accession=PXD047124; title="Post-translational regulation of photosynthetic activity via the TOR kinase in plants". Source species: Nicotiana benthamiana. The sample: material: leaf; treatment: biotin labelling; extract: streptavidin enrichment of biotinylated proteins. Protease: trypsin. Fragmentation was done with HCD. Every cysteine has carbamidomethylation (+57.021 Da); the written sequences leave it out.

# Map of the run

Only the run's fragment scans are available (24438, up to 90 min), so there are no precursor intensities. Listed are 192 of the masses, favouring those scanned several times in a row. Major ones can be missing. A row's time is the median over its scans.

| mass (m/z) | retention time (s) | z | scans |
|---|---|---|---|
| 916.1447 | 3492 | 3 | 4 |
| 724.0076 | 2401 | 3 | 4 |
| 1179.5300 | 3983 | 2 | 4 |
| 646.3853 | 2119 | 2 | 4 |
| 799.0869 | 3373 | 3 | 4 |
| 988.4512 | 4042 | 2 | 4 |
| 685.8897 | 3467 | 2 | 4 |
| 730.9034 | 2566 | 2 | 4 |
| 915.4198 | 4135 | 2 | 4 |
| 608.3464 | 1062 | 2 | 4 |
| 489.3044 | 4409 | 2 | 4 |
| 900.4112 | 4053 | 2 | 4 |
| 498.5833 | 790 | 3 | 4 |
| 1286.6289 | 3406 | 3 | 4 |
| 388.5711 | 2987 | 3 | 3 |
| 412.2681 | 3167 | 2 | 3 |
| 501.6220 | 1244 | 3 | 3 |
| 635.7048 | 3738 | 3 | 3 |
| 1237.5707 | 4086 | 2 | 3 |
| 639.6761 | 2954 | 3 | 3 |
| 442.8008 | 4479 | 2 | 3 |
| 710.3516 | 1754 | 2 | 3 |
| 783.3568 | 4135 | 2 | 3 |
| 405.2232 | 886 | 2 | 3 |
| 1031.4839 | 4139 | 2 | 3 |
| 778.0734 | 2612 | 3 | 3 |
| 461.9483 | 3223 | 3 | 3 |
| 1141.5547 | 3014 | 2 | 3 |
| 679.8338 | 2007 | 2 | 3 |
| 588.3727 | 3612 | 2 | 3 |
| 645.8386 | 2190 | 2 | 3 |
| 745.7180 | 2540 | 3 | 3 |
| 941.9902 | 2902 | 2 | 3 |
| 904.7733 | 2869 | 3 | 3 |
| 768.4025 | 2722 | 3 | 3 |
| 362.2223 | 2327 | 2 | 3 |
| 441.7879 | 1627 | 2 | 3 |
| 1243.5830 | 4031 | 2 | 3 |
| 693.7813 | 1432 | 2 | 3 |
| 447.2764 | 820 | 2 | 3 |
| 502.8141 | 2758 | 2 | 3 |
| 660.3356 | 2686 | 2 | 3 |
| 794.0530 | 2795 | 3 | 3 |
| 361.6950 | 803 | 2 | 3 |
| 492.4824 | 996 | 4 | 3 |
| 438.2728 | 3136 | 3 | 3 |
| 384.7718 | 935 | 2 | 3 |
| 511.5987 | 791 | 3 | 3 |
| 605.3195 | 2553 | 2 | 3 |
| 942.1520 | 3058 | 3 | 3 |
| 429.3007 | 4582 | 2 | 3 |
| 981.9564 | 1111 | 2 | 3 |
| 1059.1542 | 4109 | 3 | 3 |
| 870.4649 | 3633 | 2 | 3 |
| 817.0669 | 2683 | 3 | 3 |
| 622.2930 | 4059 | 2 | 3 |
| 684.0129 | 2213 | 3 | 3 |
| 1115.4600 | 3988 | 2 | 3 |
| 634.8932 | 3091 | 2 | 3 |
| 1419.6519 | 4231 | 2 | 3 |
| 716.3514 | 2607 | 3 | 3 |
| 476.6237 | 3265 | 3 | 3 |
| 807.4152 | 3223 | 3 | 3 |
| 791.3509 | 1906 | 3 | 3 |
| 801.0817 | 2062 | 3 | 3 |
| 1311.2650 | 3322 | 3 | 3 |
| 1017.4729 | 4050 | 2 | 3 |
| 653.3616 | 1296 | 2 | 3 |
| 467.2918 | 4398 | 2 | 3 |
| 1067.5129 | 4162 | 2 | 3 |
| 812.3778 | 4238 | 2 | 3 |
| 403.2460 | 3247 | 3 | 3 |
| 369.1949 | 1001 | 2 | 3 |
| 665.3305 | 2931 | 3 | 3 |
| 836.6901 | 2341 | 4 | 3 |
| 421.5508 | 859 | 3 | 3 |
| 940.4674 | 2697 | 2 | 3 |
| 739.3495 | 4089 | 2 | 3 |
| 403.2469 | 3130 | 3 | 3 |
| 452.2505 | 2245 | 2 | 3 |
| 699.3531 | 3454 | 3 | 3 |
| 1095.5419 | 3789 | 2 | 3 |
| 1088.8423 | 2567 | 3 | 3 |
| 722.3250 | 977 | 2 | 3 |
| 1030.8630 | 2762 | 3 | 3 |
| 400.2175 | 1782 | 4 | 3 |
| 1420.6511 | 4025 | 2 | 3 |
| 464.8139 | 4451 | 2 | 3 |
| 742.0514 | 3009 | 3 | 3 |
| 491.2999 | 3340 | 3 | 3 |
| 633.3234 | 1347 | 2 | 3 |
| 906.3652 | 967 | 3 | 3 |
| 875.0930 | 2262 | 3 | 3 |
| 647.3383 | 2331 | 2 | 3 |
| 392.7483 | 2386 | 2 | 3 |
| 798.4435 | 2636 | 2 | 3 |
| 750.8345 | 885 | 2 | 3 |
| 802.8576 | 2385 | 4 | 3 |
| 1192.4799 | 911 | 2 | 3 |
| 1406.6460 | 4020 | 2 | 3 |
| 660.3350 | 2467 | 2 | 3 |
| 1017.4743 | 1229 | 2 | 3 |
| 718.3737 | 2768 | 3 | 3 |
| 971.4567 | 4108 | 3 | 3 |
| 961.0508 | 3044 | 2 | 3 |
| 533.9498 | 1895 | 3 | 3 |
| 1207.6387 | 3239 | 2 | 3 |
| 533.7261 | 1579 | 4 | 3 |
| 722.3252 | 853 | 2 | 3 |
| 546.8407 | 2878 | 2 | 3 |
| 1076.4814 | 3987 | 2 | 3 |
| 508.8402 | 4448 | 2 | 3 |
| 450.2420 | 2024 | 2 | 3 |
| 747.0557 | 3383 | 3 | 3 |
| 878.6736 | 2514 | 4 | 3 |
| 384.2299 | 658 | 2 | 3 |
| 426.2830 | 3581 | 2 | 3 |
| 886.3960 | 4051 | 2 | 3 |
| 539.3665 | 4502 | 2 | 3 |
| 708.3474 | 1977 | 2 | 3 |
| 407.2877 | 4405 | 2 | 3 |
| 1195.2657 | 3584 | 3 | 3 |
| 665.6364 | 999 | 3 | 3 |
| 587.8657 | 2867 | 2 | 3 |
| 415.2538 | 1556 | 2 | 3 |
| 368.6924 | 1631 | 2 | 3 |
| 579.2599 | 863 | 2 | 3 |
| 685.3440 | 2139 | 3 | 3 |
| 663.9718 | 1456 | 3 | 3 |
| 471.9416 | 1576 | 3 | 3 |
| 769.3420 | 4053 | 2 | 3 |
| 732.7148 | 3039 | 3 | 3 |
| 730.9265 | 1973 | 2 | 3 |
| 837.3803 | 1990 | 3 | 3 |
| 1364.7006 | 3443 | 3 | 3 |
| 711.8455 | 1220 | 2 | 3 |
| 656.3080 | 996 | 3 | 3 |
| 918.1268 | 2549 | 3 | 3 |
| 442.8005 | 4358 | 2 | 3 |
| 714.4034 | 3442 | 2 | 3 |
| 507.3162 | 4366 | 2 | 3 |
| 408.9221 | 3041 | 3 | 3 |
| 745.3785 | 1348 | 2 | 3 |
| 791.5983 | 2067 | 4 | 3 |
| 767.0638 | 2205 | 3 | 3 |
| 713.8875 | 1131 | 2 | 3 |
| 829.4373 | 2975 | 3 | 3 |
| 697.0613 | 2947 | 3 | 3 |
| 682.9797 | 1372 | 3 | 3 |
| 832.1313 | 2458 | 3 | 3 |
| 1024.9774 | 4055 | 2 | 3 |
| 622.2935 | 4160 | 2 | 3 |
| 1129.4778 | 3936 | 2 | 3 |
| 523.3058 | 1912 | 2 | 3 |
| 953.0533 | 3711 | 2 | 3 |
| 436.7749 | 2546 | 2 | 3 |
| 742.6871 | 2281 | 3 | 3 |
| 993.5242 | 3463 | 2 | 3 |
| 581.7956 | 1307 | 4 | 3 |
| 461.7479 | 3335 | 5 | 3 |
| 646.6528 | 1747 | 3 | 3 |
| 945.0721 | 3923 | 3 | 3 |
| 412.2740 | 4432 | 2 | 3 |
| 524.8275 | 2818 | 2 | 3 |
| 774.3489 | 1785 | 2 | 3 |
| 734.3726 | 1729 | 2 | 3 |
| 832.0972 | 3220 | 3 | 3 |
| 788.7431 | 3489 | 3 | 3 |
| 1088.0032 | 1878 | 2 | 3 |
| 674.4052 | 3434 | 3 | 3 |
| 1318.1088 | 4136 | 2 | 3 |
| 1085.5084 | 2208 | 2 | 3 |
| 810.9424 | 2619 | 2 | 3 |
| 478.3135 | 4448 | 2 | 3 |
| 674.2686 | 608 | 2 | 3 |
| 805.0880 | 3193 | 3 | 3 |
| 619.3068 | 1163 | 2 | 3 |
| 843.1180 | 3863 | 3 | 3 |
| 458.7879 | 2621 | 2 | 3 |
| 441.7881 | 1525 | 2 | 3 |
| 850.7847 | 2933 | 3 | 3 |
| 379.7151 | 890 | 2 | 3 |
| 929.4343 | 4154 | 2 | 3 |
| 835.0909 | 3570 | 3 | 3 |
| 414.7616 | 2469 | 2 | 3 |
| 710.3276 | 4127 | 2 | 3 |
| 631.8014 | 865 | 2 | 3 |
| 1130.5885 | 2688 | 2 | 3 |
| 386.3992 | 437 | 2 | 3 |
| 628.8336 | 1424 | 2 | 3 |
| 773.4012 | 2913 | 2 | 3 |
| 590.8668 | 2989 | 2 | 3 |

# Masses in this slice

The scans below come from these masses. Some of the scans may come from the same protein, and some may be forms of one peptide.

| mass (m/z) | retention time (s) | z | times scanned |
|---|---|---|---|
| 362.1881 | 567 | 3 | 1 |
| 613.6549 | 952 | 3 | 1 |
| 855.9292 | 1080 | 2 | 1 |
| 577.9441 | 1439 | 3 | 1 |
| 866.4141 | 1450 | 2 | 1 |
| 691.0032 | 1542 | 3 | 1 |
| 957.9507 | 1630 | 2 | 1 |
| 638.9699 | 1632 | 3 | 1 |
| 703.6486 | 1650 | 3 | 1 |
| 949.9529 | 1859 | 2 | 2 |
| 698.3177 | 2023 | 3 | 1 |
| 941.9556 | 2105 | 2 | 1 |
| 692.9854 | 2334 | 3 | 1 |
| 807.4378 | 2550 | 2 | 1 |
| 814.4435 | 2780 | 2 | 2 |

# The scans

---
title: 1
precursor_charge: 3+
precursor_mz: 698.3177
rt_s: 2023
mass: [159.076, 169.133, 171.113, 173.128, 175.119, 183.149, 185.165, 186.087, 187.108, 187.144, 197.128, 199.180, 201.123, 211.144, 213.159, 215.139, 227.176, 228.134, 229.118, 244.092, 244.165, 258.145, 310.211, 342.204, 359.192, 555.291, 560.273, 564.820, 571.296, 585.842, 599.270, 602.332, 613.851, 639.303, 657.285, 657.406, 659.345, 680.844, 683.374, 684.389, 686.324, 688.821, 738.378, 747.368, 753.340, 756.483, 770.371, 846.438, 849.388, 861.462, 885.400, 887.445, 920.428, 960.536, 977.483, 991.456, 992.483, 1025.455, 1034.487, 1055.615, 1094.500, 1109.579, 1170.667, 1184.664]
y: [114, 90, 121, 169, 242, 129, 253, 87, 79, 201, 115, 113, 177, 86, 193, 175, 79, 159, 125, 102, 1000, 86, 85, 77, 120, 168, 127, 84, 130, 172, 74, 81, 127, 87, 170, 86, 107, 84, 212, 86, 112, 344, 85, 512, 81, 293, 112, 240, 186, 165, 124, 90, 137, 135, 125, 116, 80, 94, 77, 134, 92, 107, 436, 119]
Fragment assignments: 244.165: y2; 747.368: y7; 846.438: y8; 683.374: y7-CH4SO; 201.123: a2; 657.285: b6; 229.118: b2; 977.483: y9; 885.400: b8; 359.192: y3; 770.371: b7; 753.340: b7-NH3
Best hit: VENQDAIDACMVGM[Oxidation]LADPK, probability 99%
Source protein: Plasma membrane ATPase (LOC104244523, A0A1U7YHG3, Nicotiana sylvestris)

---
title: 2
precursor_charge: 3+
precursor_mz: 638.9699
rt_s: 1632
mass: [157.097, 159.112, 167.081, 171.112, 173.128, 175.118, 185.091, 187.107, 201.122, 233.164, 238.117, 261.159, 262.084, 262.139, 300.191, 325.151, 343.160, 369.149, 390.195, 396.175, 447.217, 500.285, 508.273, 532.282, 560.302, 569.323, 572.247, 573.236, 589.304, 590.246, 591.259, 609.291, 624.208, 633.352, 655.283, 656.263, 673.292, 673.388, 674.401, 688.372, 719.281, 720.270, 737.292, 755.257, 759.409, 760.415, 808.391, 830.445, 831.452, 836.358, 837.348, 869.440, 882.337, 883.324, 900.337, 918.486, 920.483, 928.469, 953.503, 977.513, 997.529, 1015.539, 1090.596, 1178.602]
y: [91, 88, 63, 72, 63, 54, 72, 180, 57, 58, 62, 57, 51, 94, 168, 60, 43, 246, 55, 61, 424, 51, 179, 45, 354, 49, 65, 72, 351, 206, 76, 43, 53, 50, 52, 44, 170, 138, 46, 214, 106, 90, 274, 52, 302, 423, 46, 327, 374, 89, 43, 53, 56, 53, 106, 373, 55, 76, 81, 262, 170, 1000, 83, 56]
Fragment assignments: 1015.539: y10; 447.217: y4; 760.415: y7; 831.452: y8; 918.486: y9; 560.302: y5; 737.292: b7; 508.273: y10^2+; 673.292: b7-CH4SO; 997.529: y10-H2O; 673.388: y6; 719.281: b7-H2O; 262.139: y2; 157.097: internal-PS-CO; 720.270: b7-NH3; 836.358: b8-CH4SO; 185.091: internal-PS; 573.236: b6-NH3; 171.112: b2; 572.247: b6-H2O; 173.128: internal-SL-CO; 167.081: internal-PS-H2O; 201.122: internal-SL; 1178.602: y11; 882.337: b8-H2O; 390.195: y3; 883.324: b8-NH3; 262.084: internal-NM[Oxidation]; 569.323: internal-PSASLL; 343.160: internal-PSAS
Best hit: LGM[Oxidation]GTNM[Oxidation]YPSASLLGQDK, probability 99%
Source protein: Plasma membrane ATPase (LOC104244523, A0A1U7YHG3, Nicotiana sylvestris)

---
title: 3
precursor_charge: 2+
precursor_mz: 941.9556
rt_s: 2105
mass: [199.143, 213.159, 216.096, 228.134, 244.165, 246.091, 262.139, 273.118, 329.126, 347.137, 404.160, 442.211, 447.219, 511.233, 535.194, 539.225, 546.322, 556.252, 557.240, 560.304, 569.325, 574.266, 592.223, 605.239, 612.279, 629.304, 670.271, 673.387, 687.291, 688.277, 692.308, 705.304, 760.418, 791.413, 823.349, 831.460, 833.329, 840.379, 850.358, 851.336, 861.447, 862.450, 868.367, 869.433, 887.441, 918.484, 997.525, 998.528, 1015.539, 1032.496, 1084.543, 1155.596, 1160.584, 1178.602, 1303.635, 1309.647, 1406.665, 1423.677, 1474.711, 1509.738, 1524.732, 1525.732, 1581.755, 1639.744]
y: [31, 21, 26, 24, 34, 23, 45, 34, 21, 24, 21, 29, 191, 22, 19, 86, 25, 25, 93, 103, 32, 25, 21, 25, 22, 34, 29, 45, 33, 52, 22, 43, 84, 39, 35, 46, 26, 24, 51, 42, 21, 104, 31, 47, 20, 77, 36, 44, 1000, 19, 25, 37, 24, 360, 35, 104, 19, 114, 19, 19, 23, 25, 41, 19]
Relative to scan 2, this peptide measures about 31.99 Da lighter. Shared peaks include that scan's y4, y5, y6, y7, y8, y9, y10 and y11. Moved by the same mass: that scan's b7 to 705.304.
Fragment assignments: 1015.539: y10; 1178.602: y11; 447.219: y4; 1423.677: y13; 1309.647: y12; 560.304: y5; 557.240: b6-NH3; 760.418: y7; 918.484: y9; 688.277: b7-NH3; 850.358: b8-H2O; 831.460: y8; 262.139: y2; 673.387: y6; 998.528: y10-H2O M+1; 705.304: b7; 851.336: b8-NH3; 1581.755: y15; 997.525: y10-H2O; 273.118: internal-GTN; 687.291: b7-H2O; 569.325: internal-PSASLL; 868.367: b8; 442.211: b5-H2O; 216.096: internal-TN; 574.266: b6; 556.252: b6-H2O; 1525.732: y14 M+1; 347.137: internal-TNM; 1160.584: y11-H2O; 246.091: internal-NM; 1524.732: y14; 404.160: internal-MGTN; 329.126: internal-TNM-H2O; 1406.665: y13-NH3
Best hit: LGMGTNMYPSASLLGQDK, probability 99%
Source protein: Plasma membrane ATPase (LOC104244523, A0A1U7YHG3, Nicotiana sylvestris)

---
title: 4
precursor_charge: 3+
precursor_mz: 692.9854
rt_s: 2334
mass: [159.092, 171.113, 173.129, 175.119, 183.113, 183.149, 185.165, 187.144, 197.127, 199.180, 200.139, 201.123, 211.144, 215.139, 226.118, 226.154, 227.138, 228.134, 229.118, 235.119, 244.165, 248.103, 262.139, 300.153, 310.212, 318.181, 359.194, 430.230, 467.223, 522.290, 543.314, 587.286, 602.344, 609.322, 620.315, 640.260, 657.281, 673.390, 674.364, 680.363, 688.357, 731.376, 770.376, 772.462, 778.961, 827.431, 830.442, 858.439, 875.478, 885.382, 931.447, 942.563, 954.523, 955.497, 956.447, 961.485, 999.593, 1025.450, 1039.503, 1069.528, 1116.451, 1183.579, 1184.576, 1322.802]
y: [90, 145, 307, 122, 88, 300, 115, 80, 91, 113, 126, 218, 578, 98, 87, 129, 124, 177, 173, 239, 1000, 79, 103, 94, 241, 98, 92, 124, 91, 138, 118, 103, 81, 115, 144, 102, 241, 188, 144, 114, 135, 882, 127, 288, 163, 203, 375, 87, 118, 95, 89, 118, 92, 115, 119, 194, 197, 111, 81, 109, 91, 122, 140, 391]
Compared with scan 1, this peptide measures about 16.00 Da lighter. Recurring here: scan 1's b2, b6, b7, b8, y2 and y3. Shifted by that mass: that scan's y7 to 731.376, y8 to 830.442, y9 to 961.485.
Fragment assignments: 244.165: y2; 731.376: y7; 830.442: y8; 657.281: b6; 201.123: a2; 961.485: y9; 229.118: b2; 674.364: y6; 226.154: y2-H2O; 770.376: b7; 227.138: y2-NH3; 430.230: y4; 956.447: b9; 543.314: y5; 640.260: b6-NH3; 885.382: b8; 300.153: internal-DAI; 359.194: y3; 1116.451: b10
Best hit: VENQDAIDACMVGMLADPK, probability 99%
Source protein: Plasma membrane ATPase (LOC104244523, A0A1U7YHG3, Nicotiana sylvestris)

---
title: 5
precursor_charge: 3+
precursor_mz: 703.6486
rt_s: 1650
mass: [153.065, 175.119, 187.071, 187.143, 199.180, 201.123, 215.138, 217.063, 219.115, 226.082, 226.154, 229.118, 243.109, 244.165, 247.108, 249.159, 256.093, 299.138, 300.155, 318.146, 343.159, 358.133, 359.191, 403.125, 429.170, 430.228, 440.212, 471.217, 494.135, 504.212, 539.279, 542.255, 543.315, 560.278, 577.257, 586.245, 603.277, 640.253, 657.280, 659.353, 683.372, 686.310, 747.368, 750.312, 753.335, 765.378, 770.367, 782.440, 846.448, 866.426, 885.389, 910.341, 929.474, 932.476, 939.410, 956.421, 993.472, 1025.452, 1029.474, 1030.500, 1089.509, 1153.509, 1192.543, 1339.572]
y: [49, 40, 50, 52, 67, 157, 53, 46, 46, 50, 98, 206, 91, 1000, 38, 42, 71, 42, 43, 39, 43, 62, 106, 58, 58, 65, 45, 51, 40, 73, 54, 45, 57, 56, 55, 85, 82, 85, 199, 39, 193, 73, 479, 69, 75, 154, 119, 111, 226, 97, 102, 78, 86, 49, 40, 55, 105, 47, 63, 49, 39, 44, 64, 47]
Against scan 1, this peptide measures about 15.99 Da heavier. The peaks in common include that scan's b2, b6, b7, b8, y2, y3, y7 and y8. Moved by the same mass: that scan's y9 to 993.472.
Fragment assignments: 244.165: y2; 747.368: y7; 846.448: y8; 229.118: b2; 657.280: b6; 683.372: y7-CH4SO; 201.123: a2; 770.367: b7; 782.440: y8-CH4SO; 359.191: y3; 993.472: y9; 885.389: b8; 226.154: y2-H2O; 243.109: internal-NQ; 929.474: y9-CH4SO; 586.245: b5; 640.253: b6-NH3; 753.335: b7-NH3; 430.228: y4; 358.133: internal-NQD; 429.170: internal-NQDA; 543.315: y5; 956.421: b9; 577.257: y10^2+; 471.217: b4; 187.071: internal-DA; 1339.572: y12; 1153.509: y10; 343.159: b3; 300.155: internal-DAI; 494.135: internal-DACM[Oxidation]; 939.410: b9-NH3; 318.146: internal-GM[Oxidation]L; 1089.509: y10-CH4SO
Best hit: VENQDAIDACM[Oxidation]VGM[Oxidation]LADPK, probability 99%
Source protein: Plasma membrane ATPase (LOC104244523, A0A1U7YHG3, Nicotiana sylvestris)

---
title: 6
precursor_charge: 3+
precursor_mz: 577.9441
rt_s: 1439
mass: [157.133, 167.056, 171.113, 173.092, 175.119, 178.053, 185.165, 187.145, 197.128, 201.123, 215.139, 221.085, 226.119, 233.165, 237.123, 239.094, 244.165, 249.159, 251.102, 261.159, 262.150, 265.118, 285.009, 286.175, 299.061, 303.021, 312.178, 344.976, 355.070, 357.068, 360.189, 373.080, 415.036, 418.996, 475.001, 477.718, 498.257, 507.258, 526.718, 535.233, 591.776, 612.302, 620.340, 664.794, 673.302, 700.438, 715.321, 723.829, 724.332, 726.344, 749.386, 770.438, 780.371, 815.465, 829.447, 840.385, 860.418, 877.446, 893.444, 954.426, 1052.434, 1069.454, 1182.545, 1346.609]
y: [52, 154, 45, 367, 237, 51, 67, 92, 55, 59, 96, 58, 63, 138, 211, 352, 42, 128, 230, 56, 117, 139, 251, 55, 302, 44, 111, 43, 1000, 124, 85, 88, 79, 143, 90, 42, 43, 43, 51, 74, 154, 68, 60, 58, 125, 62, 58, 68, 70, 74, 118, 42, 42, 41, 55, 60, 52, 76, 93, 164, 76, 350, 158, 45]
Fragment assignments: 173.092: b2; 1069.454: y8; 175.119: y1; 954.426: y7; 1182.545: y9; 591.776: y9^2+; 673.302: y10^2+; 312.178: y2; 1052.434: y8-NH3; 726.344: y5; 535.233: y8^2+; 724.332: y11^2+ M+1; 612.302: y4; 723.829: y11^2+; 840.385: y6; 715.321: y11-NH3^2+; 664.794: y10-NH3^2+; 286.175: b3; 526.718: y8-NH3^2+; 498.257: y3; 780.371: y12^2+; 477.718: y7^2+
Best hit: TALTYIDNNNNWHR, probability 99%
Source protein: Plasma membrane ATPase (LOC104244523, A0A1U7YHG3, Nicotiana sylvestris)

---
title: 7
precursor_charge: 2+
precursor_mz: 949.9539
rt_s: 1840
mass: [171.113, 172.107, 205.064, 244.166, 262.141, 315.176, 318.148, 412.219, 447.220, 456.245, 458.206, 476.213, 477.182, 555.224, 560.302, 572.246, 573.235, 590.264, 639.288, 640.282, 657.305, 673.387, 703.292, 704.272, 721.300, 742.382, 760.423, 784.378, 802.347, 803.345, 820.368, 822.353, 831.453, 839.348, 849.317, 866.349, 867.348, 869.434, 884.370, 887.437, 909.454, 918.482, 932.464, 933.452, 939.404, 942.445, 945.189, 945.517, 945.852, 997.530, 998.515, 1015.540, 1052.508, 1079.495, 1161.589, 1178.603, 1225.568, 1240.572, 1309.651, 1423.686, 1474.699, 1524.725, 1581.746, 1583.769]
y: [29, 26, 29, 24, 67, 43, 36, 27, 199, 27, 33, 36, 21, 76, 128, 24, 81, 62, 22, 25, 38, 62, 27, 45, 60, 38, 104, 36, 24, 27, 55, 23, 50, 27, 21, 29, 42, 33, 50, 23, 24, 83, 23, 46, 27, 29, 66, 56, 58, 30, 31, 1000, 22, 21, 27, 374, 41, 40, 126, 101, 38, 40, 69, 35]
Against scan 2, the neutral mass is about 15.99 Da lighter. The peaks in common include scan 2's y4, y5, y6, y7, y8, y9, y10 and y11. Moved by the same mass: scan 2's b7 to 721.300.
Fragment assignments: 1015.540: y10; 1178.603: y11; 447.220: y4; 560.302: y5; 1309.651: y12; 760.423: y7; 1423.686: y13; 918.482: y9; 573.235: b6-NH3; 1581.746: y15; 262.141: y2; 590.264: b6; 673.387: y6; 721.300: b7; 820.368: b8-CH4SO; 884.370: b8; 831.453: y8; 704.272: b7-NH3; 867.348: b8-NH3; 1524.725: y14; 657.305: b7-CH4SO; 476.213: b5; 318.148: b3; 458.206: b5-H2O; 998.515: y10-NH3; 997.530: y10-H2O; 866.349: b8-H2O; 205.064: internal-GM[Oxidation]; 171.113: b2; 1161.589: y11-NH3; 412.219: b5-CH4SO; 703.292: b7-H2O; 456.245: internal-PSASL; 572.246: b6-H2O
Best hit: LGM[Oxidation]GTNMYPSASLLGQDK, probability 99%
Source protein: Plasma membrane ATPase (LOC104244523, A0A1U7YHG3, Nicotiana sylvestris)

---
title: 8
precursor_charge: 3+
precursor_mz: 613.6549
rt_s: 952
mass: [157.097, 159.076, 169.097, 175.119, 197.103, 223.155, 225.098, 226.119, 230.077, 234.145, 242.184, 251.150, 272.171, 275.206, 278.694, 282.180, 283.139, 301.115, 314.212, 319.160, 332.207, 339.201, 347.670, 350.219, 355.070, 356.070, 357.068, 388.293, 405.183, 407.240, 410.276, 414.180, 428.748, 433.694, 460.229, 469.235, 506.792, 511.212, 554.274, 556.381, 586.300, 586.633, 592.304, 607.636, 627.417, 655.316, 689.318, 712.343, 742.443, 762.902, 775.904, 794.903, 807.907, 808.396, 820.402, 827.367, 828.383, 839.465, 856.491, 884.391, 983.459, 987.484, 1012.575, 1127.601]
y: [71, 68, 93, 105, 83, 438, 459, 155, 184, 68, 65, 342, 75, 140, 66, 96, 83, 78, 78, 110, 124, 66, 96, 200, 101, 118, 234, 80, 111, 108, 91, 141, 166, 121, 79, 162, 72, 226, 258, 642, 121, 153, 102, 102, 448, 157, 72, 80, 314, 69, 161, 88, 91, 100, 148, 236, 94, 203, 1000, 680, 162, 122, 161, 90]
Fragment assignments: 856.491: y8; 884.391: b9; 556.381: y5; 627.417: y6; 223.155: a2; 251.150: b2; 742.443: y7; 554.274: b5; 827.367: b8; 839.465: y8-NH3; 350.219: b3; 230.077: internal-ND; 428.748: y8^2+; 983.459: b10; 1012.575: y10; 655.316: b6; 275.206: y2; 332.207: b3-H2O; 433.694: b9-H2O^2+; 405.183: b8-H2O^2+; 319.160: b6-H2O^2+; 407.240: b4; 282.180: internal-PAL; 347.670: b7-H2O^2+; 169.097: internal-AP; 410.276: internal-PALK; 1127.601: y11; 794.903: y16^2+; 388.293: y3; 712.343: b7; 314.212: y6^2+; 301.115: internal-NDA; 506.792: y10^2+; 157.097: internal-VG; 762.902: y16-CH4SO^2+; 159.076: internal-TG; 278.694: y5^2+; 242.184: internal-LK
Best hit: HIVGM[Oxidation]TGDGVNDAPALKK, probability 99%
Source protein: Plasma membrane ATPase (LOC104244523, A0A1U7YHG3, Nicotiana sylvestris)

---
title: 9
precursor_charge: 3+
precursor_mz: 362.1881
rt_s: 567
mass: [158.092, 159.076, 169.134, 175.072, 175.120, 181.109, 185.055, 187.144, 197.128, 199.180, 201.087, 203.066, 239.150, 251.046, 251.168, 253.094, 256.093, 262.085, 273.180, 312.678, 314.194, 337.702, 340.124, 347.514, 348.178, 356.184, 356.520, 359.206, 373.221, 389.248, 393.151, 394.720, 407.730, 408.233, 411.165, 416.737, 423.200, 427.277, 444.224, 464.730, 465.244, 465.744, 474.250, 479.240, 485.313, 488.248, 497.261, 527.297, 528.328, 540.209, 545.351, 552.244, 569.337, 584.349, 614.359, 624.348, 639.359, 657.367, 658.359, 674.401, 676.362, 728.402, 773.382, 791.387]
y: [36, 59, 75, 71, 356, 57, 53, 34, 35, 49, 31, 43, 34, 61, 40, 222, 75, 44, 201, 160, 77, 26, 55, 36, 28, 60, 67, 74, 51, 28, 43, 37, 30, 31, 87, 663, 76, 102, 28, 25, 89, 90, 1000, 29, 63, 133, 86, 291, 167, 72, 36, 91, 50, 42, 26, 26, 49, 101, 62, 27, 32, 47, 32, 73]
Fragment assignments: 474.250: y8^2+; 416.737: y7^2+; 175.120: y1; 253.094: b2; 273.180: y4^2+; 528.328: y4-NH3; 427.277: y3-NH3; 657.367: y5-NH3; 465.744: y8-H2O^2+ M+1; 465.244: y8-H2O^2+; 411.165: b4; 314.194: y2-NH3; 540.209: b5; 175.072: internal-DS-CO; 356.520: precursor-H2O^3+ M+1; 356.184: precursor-H2O^3+; 159.076: internal-SA; 340.124: b3; 185.055: internal-DS-H2O; 373.221: y6^2+; 728.402: y6-NH3; 393.151: b4-H2O; 203.066: internal-DS; 158.092: y1-NH3; 545.351: y4; 201.087: internal-AE; 408.233: y7-H2O^2+ M+1; 407.730: y7-H2O^2+; 674.401: y5; 337.702: y5^2+
Best hit: HDSAETIRR, probability 99%
Source protein: Plasma membrane ATPase (LOC104244523, A0A1U7YHG3, Nicotiana sylvestris)

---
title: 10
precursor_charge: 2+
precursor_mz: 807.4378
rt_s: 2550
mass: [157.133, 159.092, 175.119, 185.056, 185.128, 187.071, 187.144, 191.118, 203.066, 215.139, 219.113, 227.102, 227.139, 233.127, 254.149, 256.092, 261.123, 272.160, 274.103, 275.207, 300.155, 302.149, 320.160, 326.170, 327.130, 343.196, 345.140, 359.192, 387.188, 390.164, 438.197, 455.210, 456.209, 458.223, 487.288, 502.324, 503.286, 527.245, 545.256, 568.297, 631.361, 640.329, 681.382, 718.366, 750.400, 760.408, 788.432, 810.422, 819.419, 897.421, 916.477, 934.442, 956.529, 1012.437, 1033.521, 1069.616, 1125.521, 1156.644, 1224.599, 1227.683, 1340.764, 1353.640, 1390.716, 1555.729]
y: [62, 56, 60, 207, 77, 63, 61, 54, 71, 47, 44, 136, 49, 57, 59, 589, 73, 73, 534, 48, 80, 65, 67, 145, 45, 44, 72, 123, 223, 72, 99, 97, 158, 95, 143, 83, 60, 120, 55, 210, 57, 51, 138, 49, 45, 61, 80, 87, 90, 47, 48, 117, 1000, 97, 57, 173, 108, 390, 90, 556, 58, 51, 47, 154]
Fragment assignments: 956.529: y8; 256.092: b3-H2O; 1227.683: y11; 274.103: b3; 1156.644: y10; 387.188: b4; 568.297: internal-PVEEL; 185.056: b2-H2O; 1069.616: y9; 326.170: internal-PVE; 681.382: internal-PVEELI; 359.192: a4; 527.245: b6-H2O; 455.210: internal-PVEE; 458.223: b5; 502.324: y4; 185.128: internal-AI; 272.160: internal-SAI; 203.066: b2; 157.133: internal-AI-CO; 760.408: y6; 254.149: internal-SAI-H2O; 1340.764: y12; 631.361: y5; 545.256: b6; 640.329: b7-H2O; 343.196: internal-SAIA
Best hit: DSAIASLPVEELIEK, probability 99%
Source protein: Plasma membrane ATPase (LOC104244523, A0A1U7YHG3, Nicotiana sylvestris)
Likely also present: AFTIAAYKPYFDVDTSDVLER, charge 3, m/z 807.74; its peaks: 175.119: y1; 219.113: b2; 320.160: b3; 819.419: y7; 934.442: y8; 1033.521: y9; 1555.729: y13

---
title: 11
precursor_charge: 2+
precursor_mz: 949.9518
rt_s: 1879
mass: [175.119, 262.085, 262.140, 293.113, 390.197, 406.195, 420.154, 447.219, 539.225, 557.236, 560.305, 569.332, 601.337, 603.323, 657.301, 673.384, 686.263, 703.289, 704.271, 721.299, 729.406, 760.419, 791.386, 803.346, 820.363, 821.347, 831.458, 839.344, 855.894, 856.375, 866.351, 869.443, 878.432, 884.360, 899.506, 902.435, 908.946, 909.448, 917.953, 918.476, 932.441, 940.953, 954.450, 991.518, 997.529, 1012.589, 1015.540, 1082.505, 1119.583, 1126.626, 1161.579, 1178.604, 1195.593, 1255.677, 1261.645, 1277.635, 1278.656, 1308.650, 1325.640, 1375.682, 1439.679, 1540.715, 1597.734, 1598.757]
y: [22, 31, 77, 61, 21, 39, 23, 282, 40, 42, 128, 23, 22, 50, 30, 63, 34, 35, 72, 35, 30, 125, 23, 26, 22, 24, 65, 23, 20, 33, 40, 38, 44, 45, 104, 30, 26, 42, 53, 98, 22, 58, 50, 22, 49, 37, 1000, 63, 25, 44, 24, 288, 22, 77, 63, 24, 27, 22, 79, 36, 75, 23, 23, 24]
The same precursor as scan 7. A modification may sit on another residue here, which would move the fragments between the two sites. Shared peaks include scan 7's y4, y5, y6, y7, y8, y9, y10 and y11.
Fragment assignments: 1015.540: y10; 1178.604: y11; 447.219: y4; 560.305: y5; 760.419: y7; 918.476: y9; 1325.640: y12; 262.140: y2; 1439.679: y13; 704.271: b7-NH3; 831.458: y8; 1261.645: y12-CH4SO; 673.384: y6; 940.953: precursor-H2O^2+; 917.953: precursor-CH4SO^2+; 997.529: y10-H2O; 884.360: b8; 557.236: b6-NH3; 866.351: b8-H2O; 1375.682: y13-CH4SO; 721.299: b7; 703.289: b7-H2O; 856.375: y16-NH3^2+; 262.085: internal-NM[Oxidation]; 657.301: b7-CH4SO; 1161.579: y11-NH3; 420.154: internal-GTNM[Oxidation]; 569.332: internal-PSASLL; 1597.734: y15; 1540.715: y14; 820.363: b8-CH4SO; 390.197: y3; 855.894: y16-H2O^2+
Best hit: LGMGTNM[Oxidation]YPSASLLGQDK, probability 99%
Source protein: Plasma membrane ATPase (LOC104244523, A0A1U7YHG3, Nicotiana sylvestris)

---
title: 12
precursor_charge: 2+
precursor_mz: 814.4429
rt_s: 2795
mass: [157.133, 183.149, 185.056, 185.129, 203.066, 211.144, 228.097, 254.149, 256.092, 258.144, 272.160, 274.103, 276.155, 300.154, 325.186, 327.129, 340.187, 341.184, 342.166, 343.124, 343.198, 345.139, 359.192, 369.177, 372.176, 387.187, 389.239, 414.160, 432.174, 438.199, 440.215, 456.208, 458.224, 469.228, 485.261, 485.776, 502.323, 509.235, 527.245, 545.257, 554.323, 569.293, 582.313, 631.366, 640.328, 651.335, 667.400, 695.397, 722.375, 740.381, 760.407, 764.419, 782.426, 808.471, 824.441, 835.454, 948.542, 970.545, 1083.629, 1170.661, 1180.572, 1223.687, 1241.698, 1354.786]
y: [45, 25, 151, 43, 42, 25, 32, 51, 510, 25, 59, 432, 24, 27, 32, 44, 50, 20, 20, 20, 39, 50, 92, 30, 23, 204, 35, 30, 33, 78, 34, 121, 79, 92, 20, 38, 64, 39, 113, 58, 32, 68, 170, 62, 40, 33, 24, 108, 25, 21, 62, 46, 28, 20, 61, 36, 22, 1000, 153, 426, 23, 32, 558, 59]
Fragment assignments: 970.545: y8; 1241.698: y11; 256.092: b3-H2O; 274.103: b3; 1170.661: y10; 387.187: b4; 582.313: internal-PVE[Methyl]EL; 1083.629: y9; 185.056: b2-H2O; 527.245: b6-H2O; 695.397: internal-PVE[Methyl]ELI; 359.192: a4; 469.228: internal-PVE[Methyl]E; 458.224: b5; 502.323: y4; 631.366: y5; 272.160: internal-SAI; 1354.786: y12; 545.257: b6; 254.149: internal-SAI-H2O; 340.187: internal-PVE[Methyl]; 157.133: internal-AI-CO; 185.129: internal-AI; 203.066: b2; 640.328: b7-H2O; 343.198: internal-SAIA; 485.776: y8^2+; 389.239: y3; 440.215: b5-H2O; 1223.687: y11-H2O; 369.177: b4-H2O; 183.149: internal-LP-CO; 211.144: internal-LP; 258.144: y2-H2O; 276.155: y2; 372.176: internal-VE[Methyl]E; 485.261: internal-VE[Methyl]EL
Best hit: DSAIASLPVE[Methyl]ELIEK, probability 30%
Source protein: Plasma membrane ATPase (LOC104244523, A0A1U7YHG3, Nicotiana sylvestris), if the peptide is right

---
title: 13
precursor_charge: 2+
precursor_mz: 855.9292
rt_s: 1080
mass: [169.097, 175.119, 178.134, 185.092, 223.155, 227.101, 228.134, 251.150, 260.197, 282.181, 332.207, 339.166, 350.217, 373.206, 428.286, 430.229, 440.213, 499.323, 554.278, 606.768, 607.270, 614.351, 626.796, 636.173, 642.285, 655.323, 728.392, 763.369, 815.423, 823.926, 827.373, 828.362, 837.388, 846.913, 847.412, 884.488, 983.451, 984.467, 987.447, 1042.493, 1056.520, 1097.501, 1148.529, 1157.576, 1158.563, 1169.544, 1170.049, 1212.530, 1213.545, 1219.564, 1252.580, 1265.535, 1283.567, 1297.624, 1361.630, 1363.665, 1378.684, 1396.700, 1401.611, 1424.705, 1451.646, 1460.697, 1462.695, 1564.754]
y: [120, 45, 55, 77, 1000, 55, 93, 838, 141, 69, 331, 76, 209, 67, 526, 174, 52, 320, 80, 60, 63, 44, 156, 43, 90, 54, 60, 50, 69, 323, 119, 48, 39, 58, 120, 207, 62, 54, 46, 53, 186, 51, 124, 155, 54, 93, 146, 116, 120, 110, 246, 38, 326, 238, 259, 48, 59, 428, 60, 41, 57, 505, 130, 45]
Relative to scan 8, the neutral mass is about 128.10 Da lighter. Recurring here: scan 8's b2, b3, b5, b6, b8 and b10. Moved by the same mass: scan 8's y3 to 260.197 (y2 here), y5 to 428.286 (y4 here), y6 to 499.323 (y5 here), y7 to 614.351 (y6 here), y8 to 728.392 (y7 here).
Fragment assignments: 223.155: a2; 251.150: b2; 428.286: y4; 1460.697: y15; 1396.700: y15-CH4SO; 332.207: b3-H2O; 1283.567: b13; 823.926: precursor-CH4SO^2+; 499.323: y5; 1361.630: y14; 350.217: b3; 884.488: y9; 1056.520: y11; 1157.576: y12; 260.197: y2; 1148.529: b12-CH4SO; 169.097: internal-AP; 847.412: precursor-NH3^2+; 827.373: b8; 1212.530: b12; 1219.564: b13-CH4SO; 642.285: b13^2+; 554.278: b5; 282.181: internal-PAL; 607.270: b12^2+ M+1; 983.451: b10; 728.392: y7; 606.768: b12^2+; 846.913: precursor-H2O^2+; 1451.646: b15; 655.323: b6; 1097.501: b11; 763.369: b8-CH4SO; 1564.754: b16; 614.351: y6
Best hit: HIVGM[Oxidation]TGDGVNDAPALK, probability 99%
Source protein: Plasma membrane ATPase (LOC104244523, A0A1U7YHG3, Nicotiana sylvestris)

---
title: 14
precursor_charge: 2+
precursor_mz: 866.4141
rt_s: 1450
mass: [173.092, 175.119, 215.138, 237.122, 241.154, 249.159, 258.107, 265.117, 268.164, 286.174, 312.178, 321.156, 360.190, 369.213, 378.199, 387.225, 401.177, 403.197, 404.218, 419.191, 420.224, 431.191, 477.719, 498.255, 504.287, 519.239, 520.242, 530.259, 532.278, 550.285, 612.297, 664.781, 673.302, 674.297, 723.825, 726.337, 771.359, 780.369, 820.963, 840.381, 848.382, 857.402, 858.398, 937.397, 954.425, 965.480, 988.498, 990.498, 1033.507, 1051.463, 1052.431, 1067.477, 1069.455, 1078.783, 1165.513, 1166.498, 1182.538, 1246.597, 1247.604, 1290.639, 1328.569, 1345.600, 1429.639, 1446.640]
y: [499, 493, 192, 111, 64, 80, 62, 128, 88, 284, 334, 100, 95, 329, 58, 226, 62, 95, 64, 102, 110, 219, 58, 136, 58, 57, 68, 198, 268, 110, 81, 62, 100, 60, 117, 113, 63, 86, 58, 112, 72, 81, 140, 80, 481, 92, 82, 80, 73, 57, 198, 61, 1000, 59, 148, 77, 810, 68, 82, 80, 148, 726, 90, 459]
The same neutral mass as scan 6, in a different charge state and at about the same time. Recurring here: that scan's y6, y7, y7^2+, y8, y9, y10^2+, y11^2+ and y12^2+.
Fragment assignments: 1069.455: y8; 1182.538: y9; 1345.600: y10; 173.092: b2; 175.119: y1; 954.425: y7; 1446.640: y11; 312.178: y2; 369.213: b4-H2O; 286.174: b3; 532.278: b5-H2O; 387.225: b4; 1052.431: y8-NH3; 215.138: internal-LT; 1165.513: y9-NH3; 1328.569: y10-NH3; 498.255: y3; 265.117: internal-TY; 723.825: y11^2+; 726.337: y5; 840.381: y6; 237.122: internal-TY-CO; 550.285: b5; 673.302: y10^2+; 360.190: internal-LTY-H2O; 1429.639: y11-NH3; 268.164: b3-H2O; 780.369: y12^2+; 612.297: y4; 857.402: precursor-H2O^2+; 937.397: y7-NH3; 771.359: y12-H2O^2+; 664.781: y10-NH3^2+; 378.199: internal-LTY; 477.719: y7^2+
Best hit: TALTYIDNNNNWHR, probability 99%
Source protein: Plasma membrane ATPase (LOC104244523, A0A1U7YHG3, Nicotiana sylvestris)

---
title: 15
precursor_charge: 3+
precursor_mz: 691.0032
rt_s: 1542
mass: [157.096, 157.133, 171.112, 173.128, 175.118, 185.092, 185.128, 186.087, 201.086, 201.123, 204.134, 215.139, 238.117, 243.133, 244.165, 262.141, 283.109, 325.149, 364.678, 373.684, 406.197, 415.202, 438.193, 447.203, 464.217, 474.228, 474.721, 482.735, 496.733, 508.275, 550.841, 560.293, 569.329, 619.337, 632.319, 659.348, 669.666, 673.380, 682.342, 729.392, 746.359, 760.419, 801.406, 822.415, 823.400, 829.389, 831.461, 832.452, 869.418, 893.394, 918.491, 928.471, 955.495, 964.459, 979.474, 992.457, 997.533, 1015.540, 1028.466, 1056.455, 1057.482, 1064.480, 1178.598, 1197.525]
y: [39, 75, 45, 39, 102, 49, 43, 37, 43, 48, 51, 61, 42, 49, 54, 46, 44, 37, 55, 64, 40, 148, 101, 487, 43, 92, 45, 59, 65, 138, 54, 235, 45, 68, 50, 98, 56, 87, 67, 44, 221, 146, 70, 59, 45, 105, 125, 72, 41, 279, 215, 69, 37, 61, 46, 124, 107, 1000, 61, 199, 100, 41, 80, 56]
Relative to scan 2, this peptide measures about 156.10 Da heavier. Recurring here: scan 2's y2, y6, y7, y8, y9, y10, y10^2+ and y11. Moved by the same mass: that scan's b7 to 893.394 (b8 here).
Fragment assignments: 1015.540: y10; 447.203: b8^2+; 893.394: b8; 746.359: b7; 918.491: y9; 1056.455: b9; 760.419: y7; 508.275: y10^2+; 831.461: y8; 992.457: b9-CH4SO; 997.533: y10-H2O; 438.193: b8-H2O^2+; 673.380: y6; 1178.598: y11; 373.684: b7^2+; 1028.466: a9; 669.666: precursor-CH4SO^3+; 364.678: b7-H2O^2+; 632.319: b6; 185.092: internal-PS; 201.123: internal-SL; 262.141: y2; 569.329: internal-PSASLL; 171.112: internal-LG; 173.128: internal-SL-CO; 157.096: internal-PS-CO; 186.087: internal-GQ
Best hit: RLGM[Oxidation]GTNM[Oxidation]YPSASLLGQDK, probability 99%
Source protein: Plasma membrane ATPase (LOC104244523, A0A1U7YHG3, Nicotiana sylvestris)

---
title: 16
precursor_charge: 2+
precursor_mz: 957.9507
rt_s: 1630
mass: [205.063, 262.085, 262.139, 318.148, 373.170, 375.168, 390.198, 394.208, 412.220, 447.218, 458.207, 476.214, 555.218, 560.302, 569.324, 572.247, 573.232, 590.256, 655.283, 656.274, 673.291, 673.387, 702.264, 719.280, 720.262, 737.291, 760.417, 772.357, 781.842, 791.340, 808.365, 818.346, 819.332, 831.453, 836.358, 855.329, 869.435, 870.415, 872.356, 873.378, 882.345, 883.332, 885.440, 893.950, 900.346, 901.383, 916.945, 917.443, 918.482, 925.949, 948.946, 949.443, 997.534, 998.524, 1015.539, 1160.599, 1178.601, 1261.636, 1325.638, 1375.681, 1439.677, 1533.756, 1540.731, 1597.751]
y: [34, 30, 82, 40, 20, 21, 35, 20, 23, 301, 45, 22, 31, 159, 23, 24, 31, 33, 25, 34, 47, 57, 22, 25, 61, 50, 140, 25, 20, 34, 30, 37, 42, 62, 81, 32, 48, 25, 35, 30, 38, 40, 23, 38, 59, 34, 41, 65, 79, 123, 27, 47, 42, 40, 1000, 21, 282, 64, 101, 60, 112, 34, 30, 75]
Same neutral mass as scan 2, in a different charge state and at about the same time. The peaks in common include scan 2's y4, y5, y6, y7, y8, y9, y10 and y11.
Fragment assignments: 1015.539: y10; 447.218: y4; 1178.601: y11; 560.302: y5; 760.417: y7; 925.949: precursor-CH4SO^2+; 1439.677: y13; 1325.638: y12; 262.139: y2; 836.358: b8-CH4SO; 918.482: y9; 1597.751: y15; 1261.636: y12-CH4SO; 831.453: y8; 720.262: b7-NH3; 1375.681: y13-CH4SO; 900.346: b8; 673.387: y6; 737.291: b7; 949.443: precursor-NH3^2+; 673.291: b7-CH4SO; 458.207: b5-H2O; 997.534: y10-H2O; 318.148: b3; 883.332: b8-NH3; 882.345: b8-H2O; 872.356: a8; 390.198: y3; 1533.756: y15-CH4SO; 205.063: internal-GM[Oxidation]; 590.256: b6; 573.232: b6-NH3; 1540.731: y14; 262.085: internal-NM[Oxidation]; 948.946: precursor-H2O^2+; 719.280: b7-H2O; 572.247: b6-H2O; 412.220: b5-CH4SO; 569.324: internal-PSASLL; 476.214: b5; 375.168: b4; 1160.599: y11-H2O; 373.170: y3-NH3
Best hit: LGM[Oxidation]GTNM[Oxidation]YPSASLLGQDK, probability 99%
Source protein: Plasma membrane ATPase (LOC104244523, A0A1U7YHG3, Nicotiana sylvestris)

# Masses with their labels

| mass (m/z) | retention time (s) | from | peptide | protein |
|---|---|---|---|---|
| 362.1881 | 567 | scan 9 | HDSAETIRR | Plasma membrane ATPase (A0A1U7YHG3) |
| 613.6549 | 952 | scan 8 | HIVGM[Oxidation]TGDGVNDAPALKK | Plasma membrane ATPase (A0A1U7YHG3) |
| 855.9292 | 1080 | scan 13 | HIVGM[Oxidation]TGDGVNDAPALK | Plasma membrane ATPase (A0A1U7YHG3) |
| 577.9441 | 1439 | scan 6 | TALTYIDNNNNWHR | Plasma membrane ATPase (A0A1U7YHG3) |
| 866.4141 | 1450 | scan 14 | TALTYIDNNNNWHR | Plasma membrane ATPase (A0A1U7YHG3) |
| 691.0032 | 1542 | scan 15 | RLGM[Oxidation]GTNM[Oxidation]YPSASLLGQDK | Plasma membrane ATPase (A0A1U7YHG3) |
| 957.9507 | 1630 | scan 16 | LGM[Oxidation]GTNM[Oxidation]YPSASLLGQDK | Plasma membrane ATPase (A0A1U7YHG3) |
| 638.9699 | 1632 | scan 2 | LGM[Oxidation]GTNM[Oxidation]YPSASLLGQDK | Plasma membrane ATPase (A0A1U7YHG3) |
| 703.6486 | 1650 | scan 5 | VENQDAIDACM[Oxidation]VGM[Oxidation]LADPK | Plasma membrane ATPase (A0A1U7YHG3) |
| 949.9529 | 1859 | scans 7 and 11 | LGMGTNM[Oxidation]YPSASLLGQDK | Plasma membrane ATPase (A0A1U7YHG3) |
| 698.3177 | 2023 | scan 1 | VENQDAIDACMVGM[Oxidation]LADPK | Plasma membrane ATPase (A0A1U7YHG3) |
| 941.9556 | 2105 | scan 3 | LGMGTNMYPSASLLGQDK | Plasma membrane ATPase (A0A1U7YHG3) |
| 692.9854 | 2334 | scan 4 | VENQDAIDACMVGMLADPK | Plasma membrane ATPase (A0A1U7YHG3) |
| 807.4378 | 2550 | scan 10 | DSAIASLPVEELIEK | Plasma membrane ATPase (A0A1U7YHG3) |
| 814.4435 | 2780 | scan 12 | DSAIASLPVE[Methyl]ELIEK (only a guess) | Plasma membrane ATPase (A0A1U7YHG3), if the peptide is right |

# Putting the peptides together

- Scans 1, 2, 3, 4, 5, 6, 7, 8, 9, 10, 11, 13, 14, 15 and 16: 8 peptides of Plasma membrane ATPase (LOC104244523, A0A1U7YHG3, Nicotiana sylvestris). These scans cover residues 371-389, 410-423, 494-502, 527-560 and 584-601 of its 952 residues. Scan 12 may belong here too.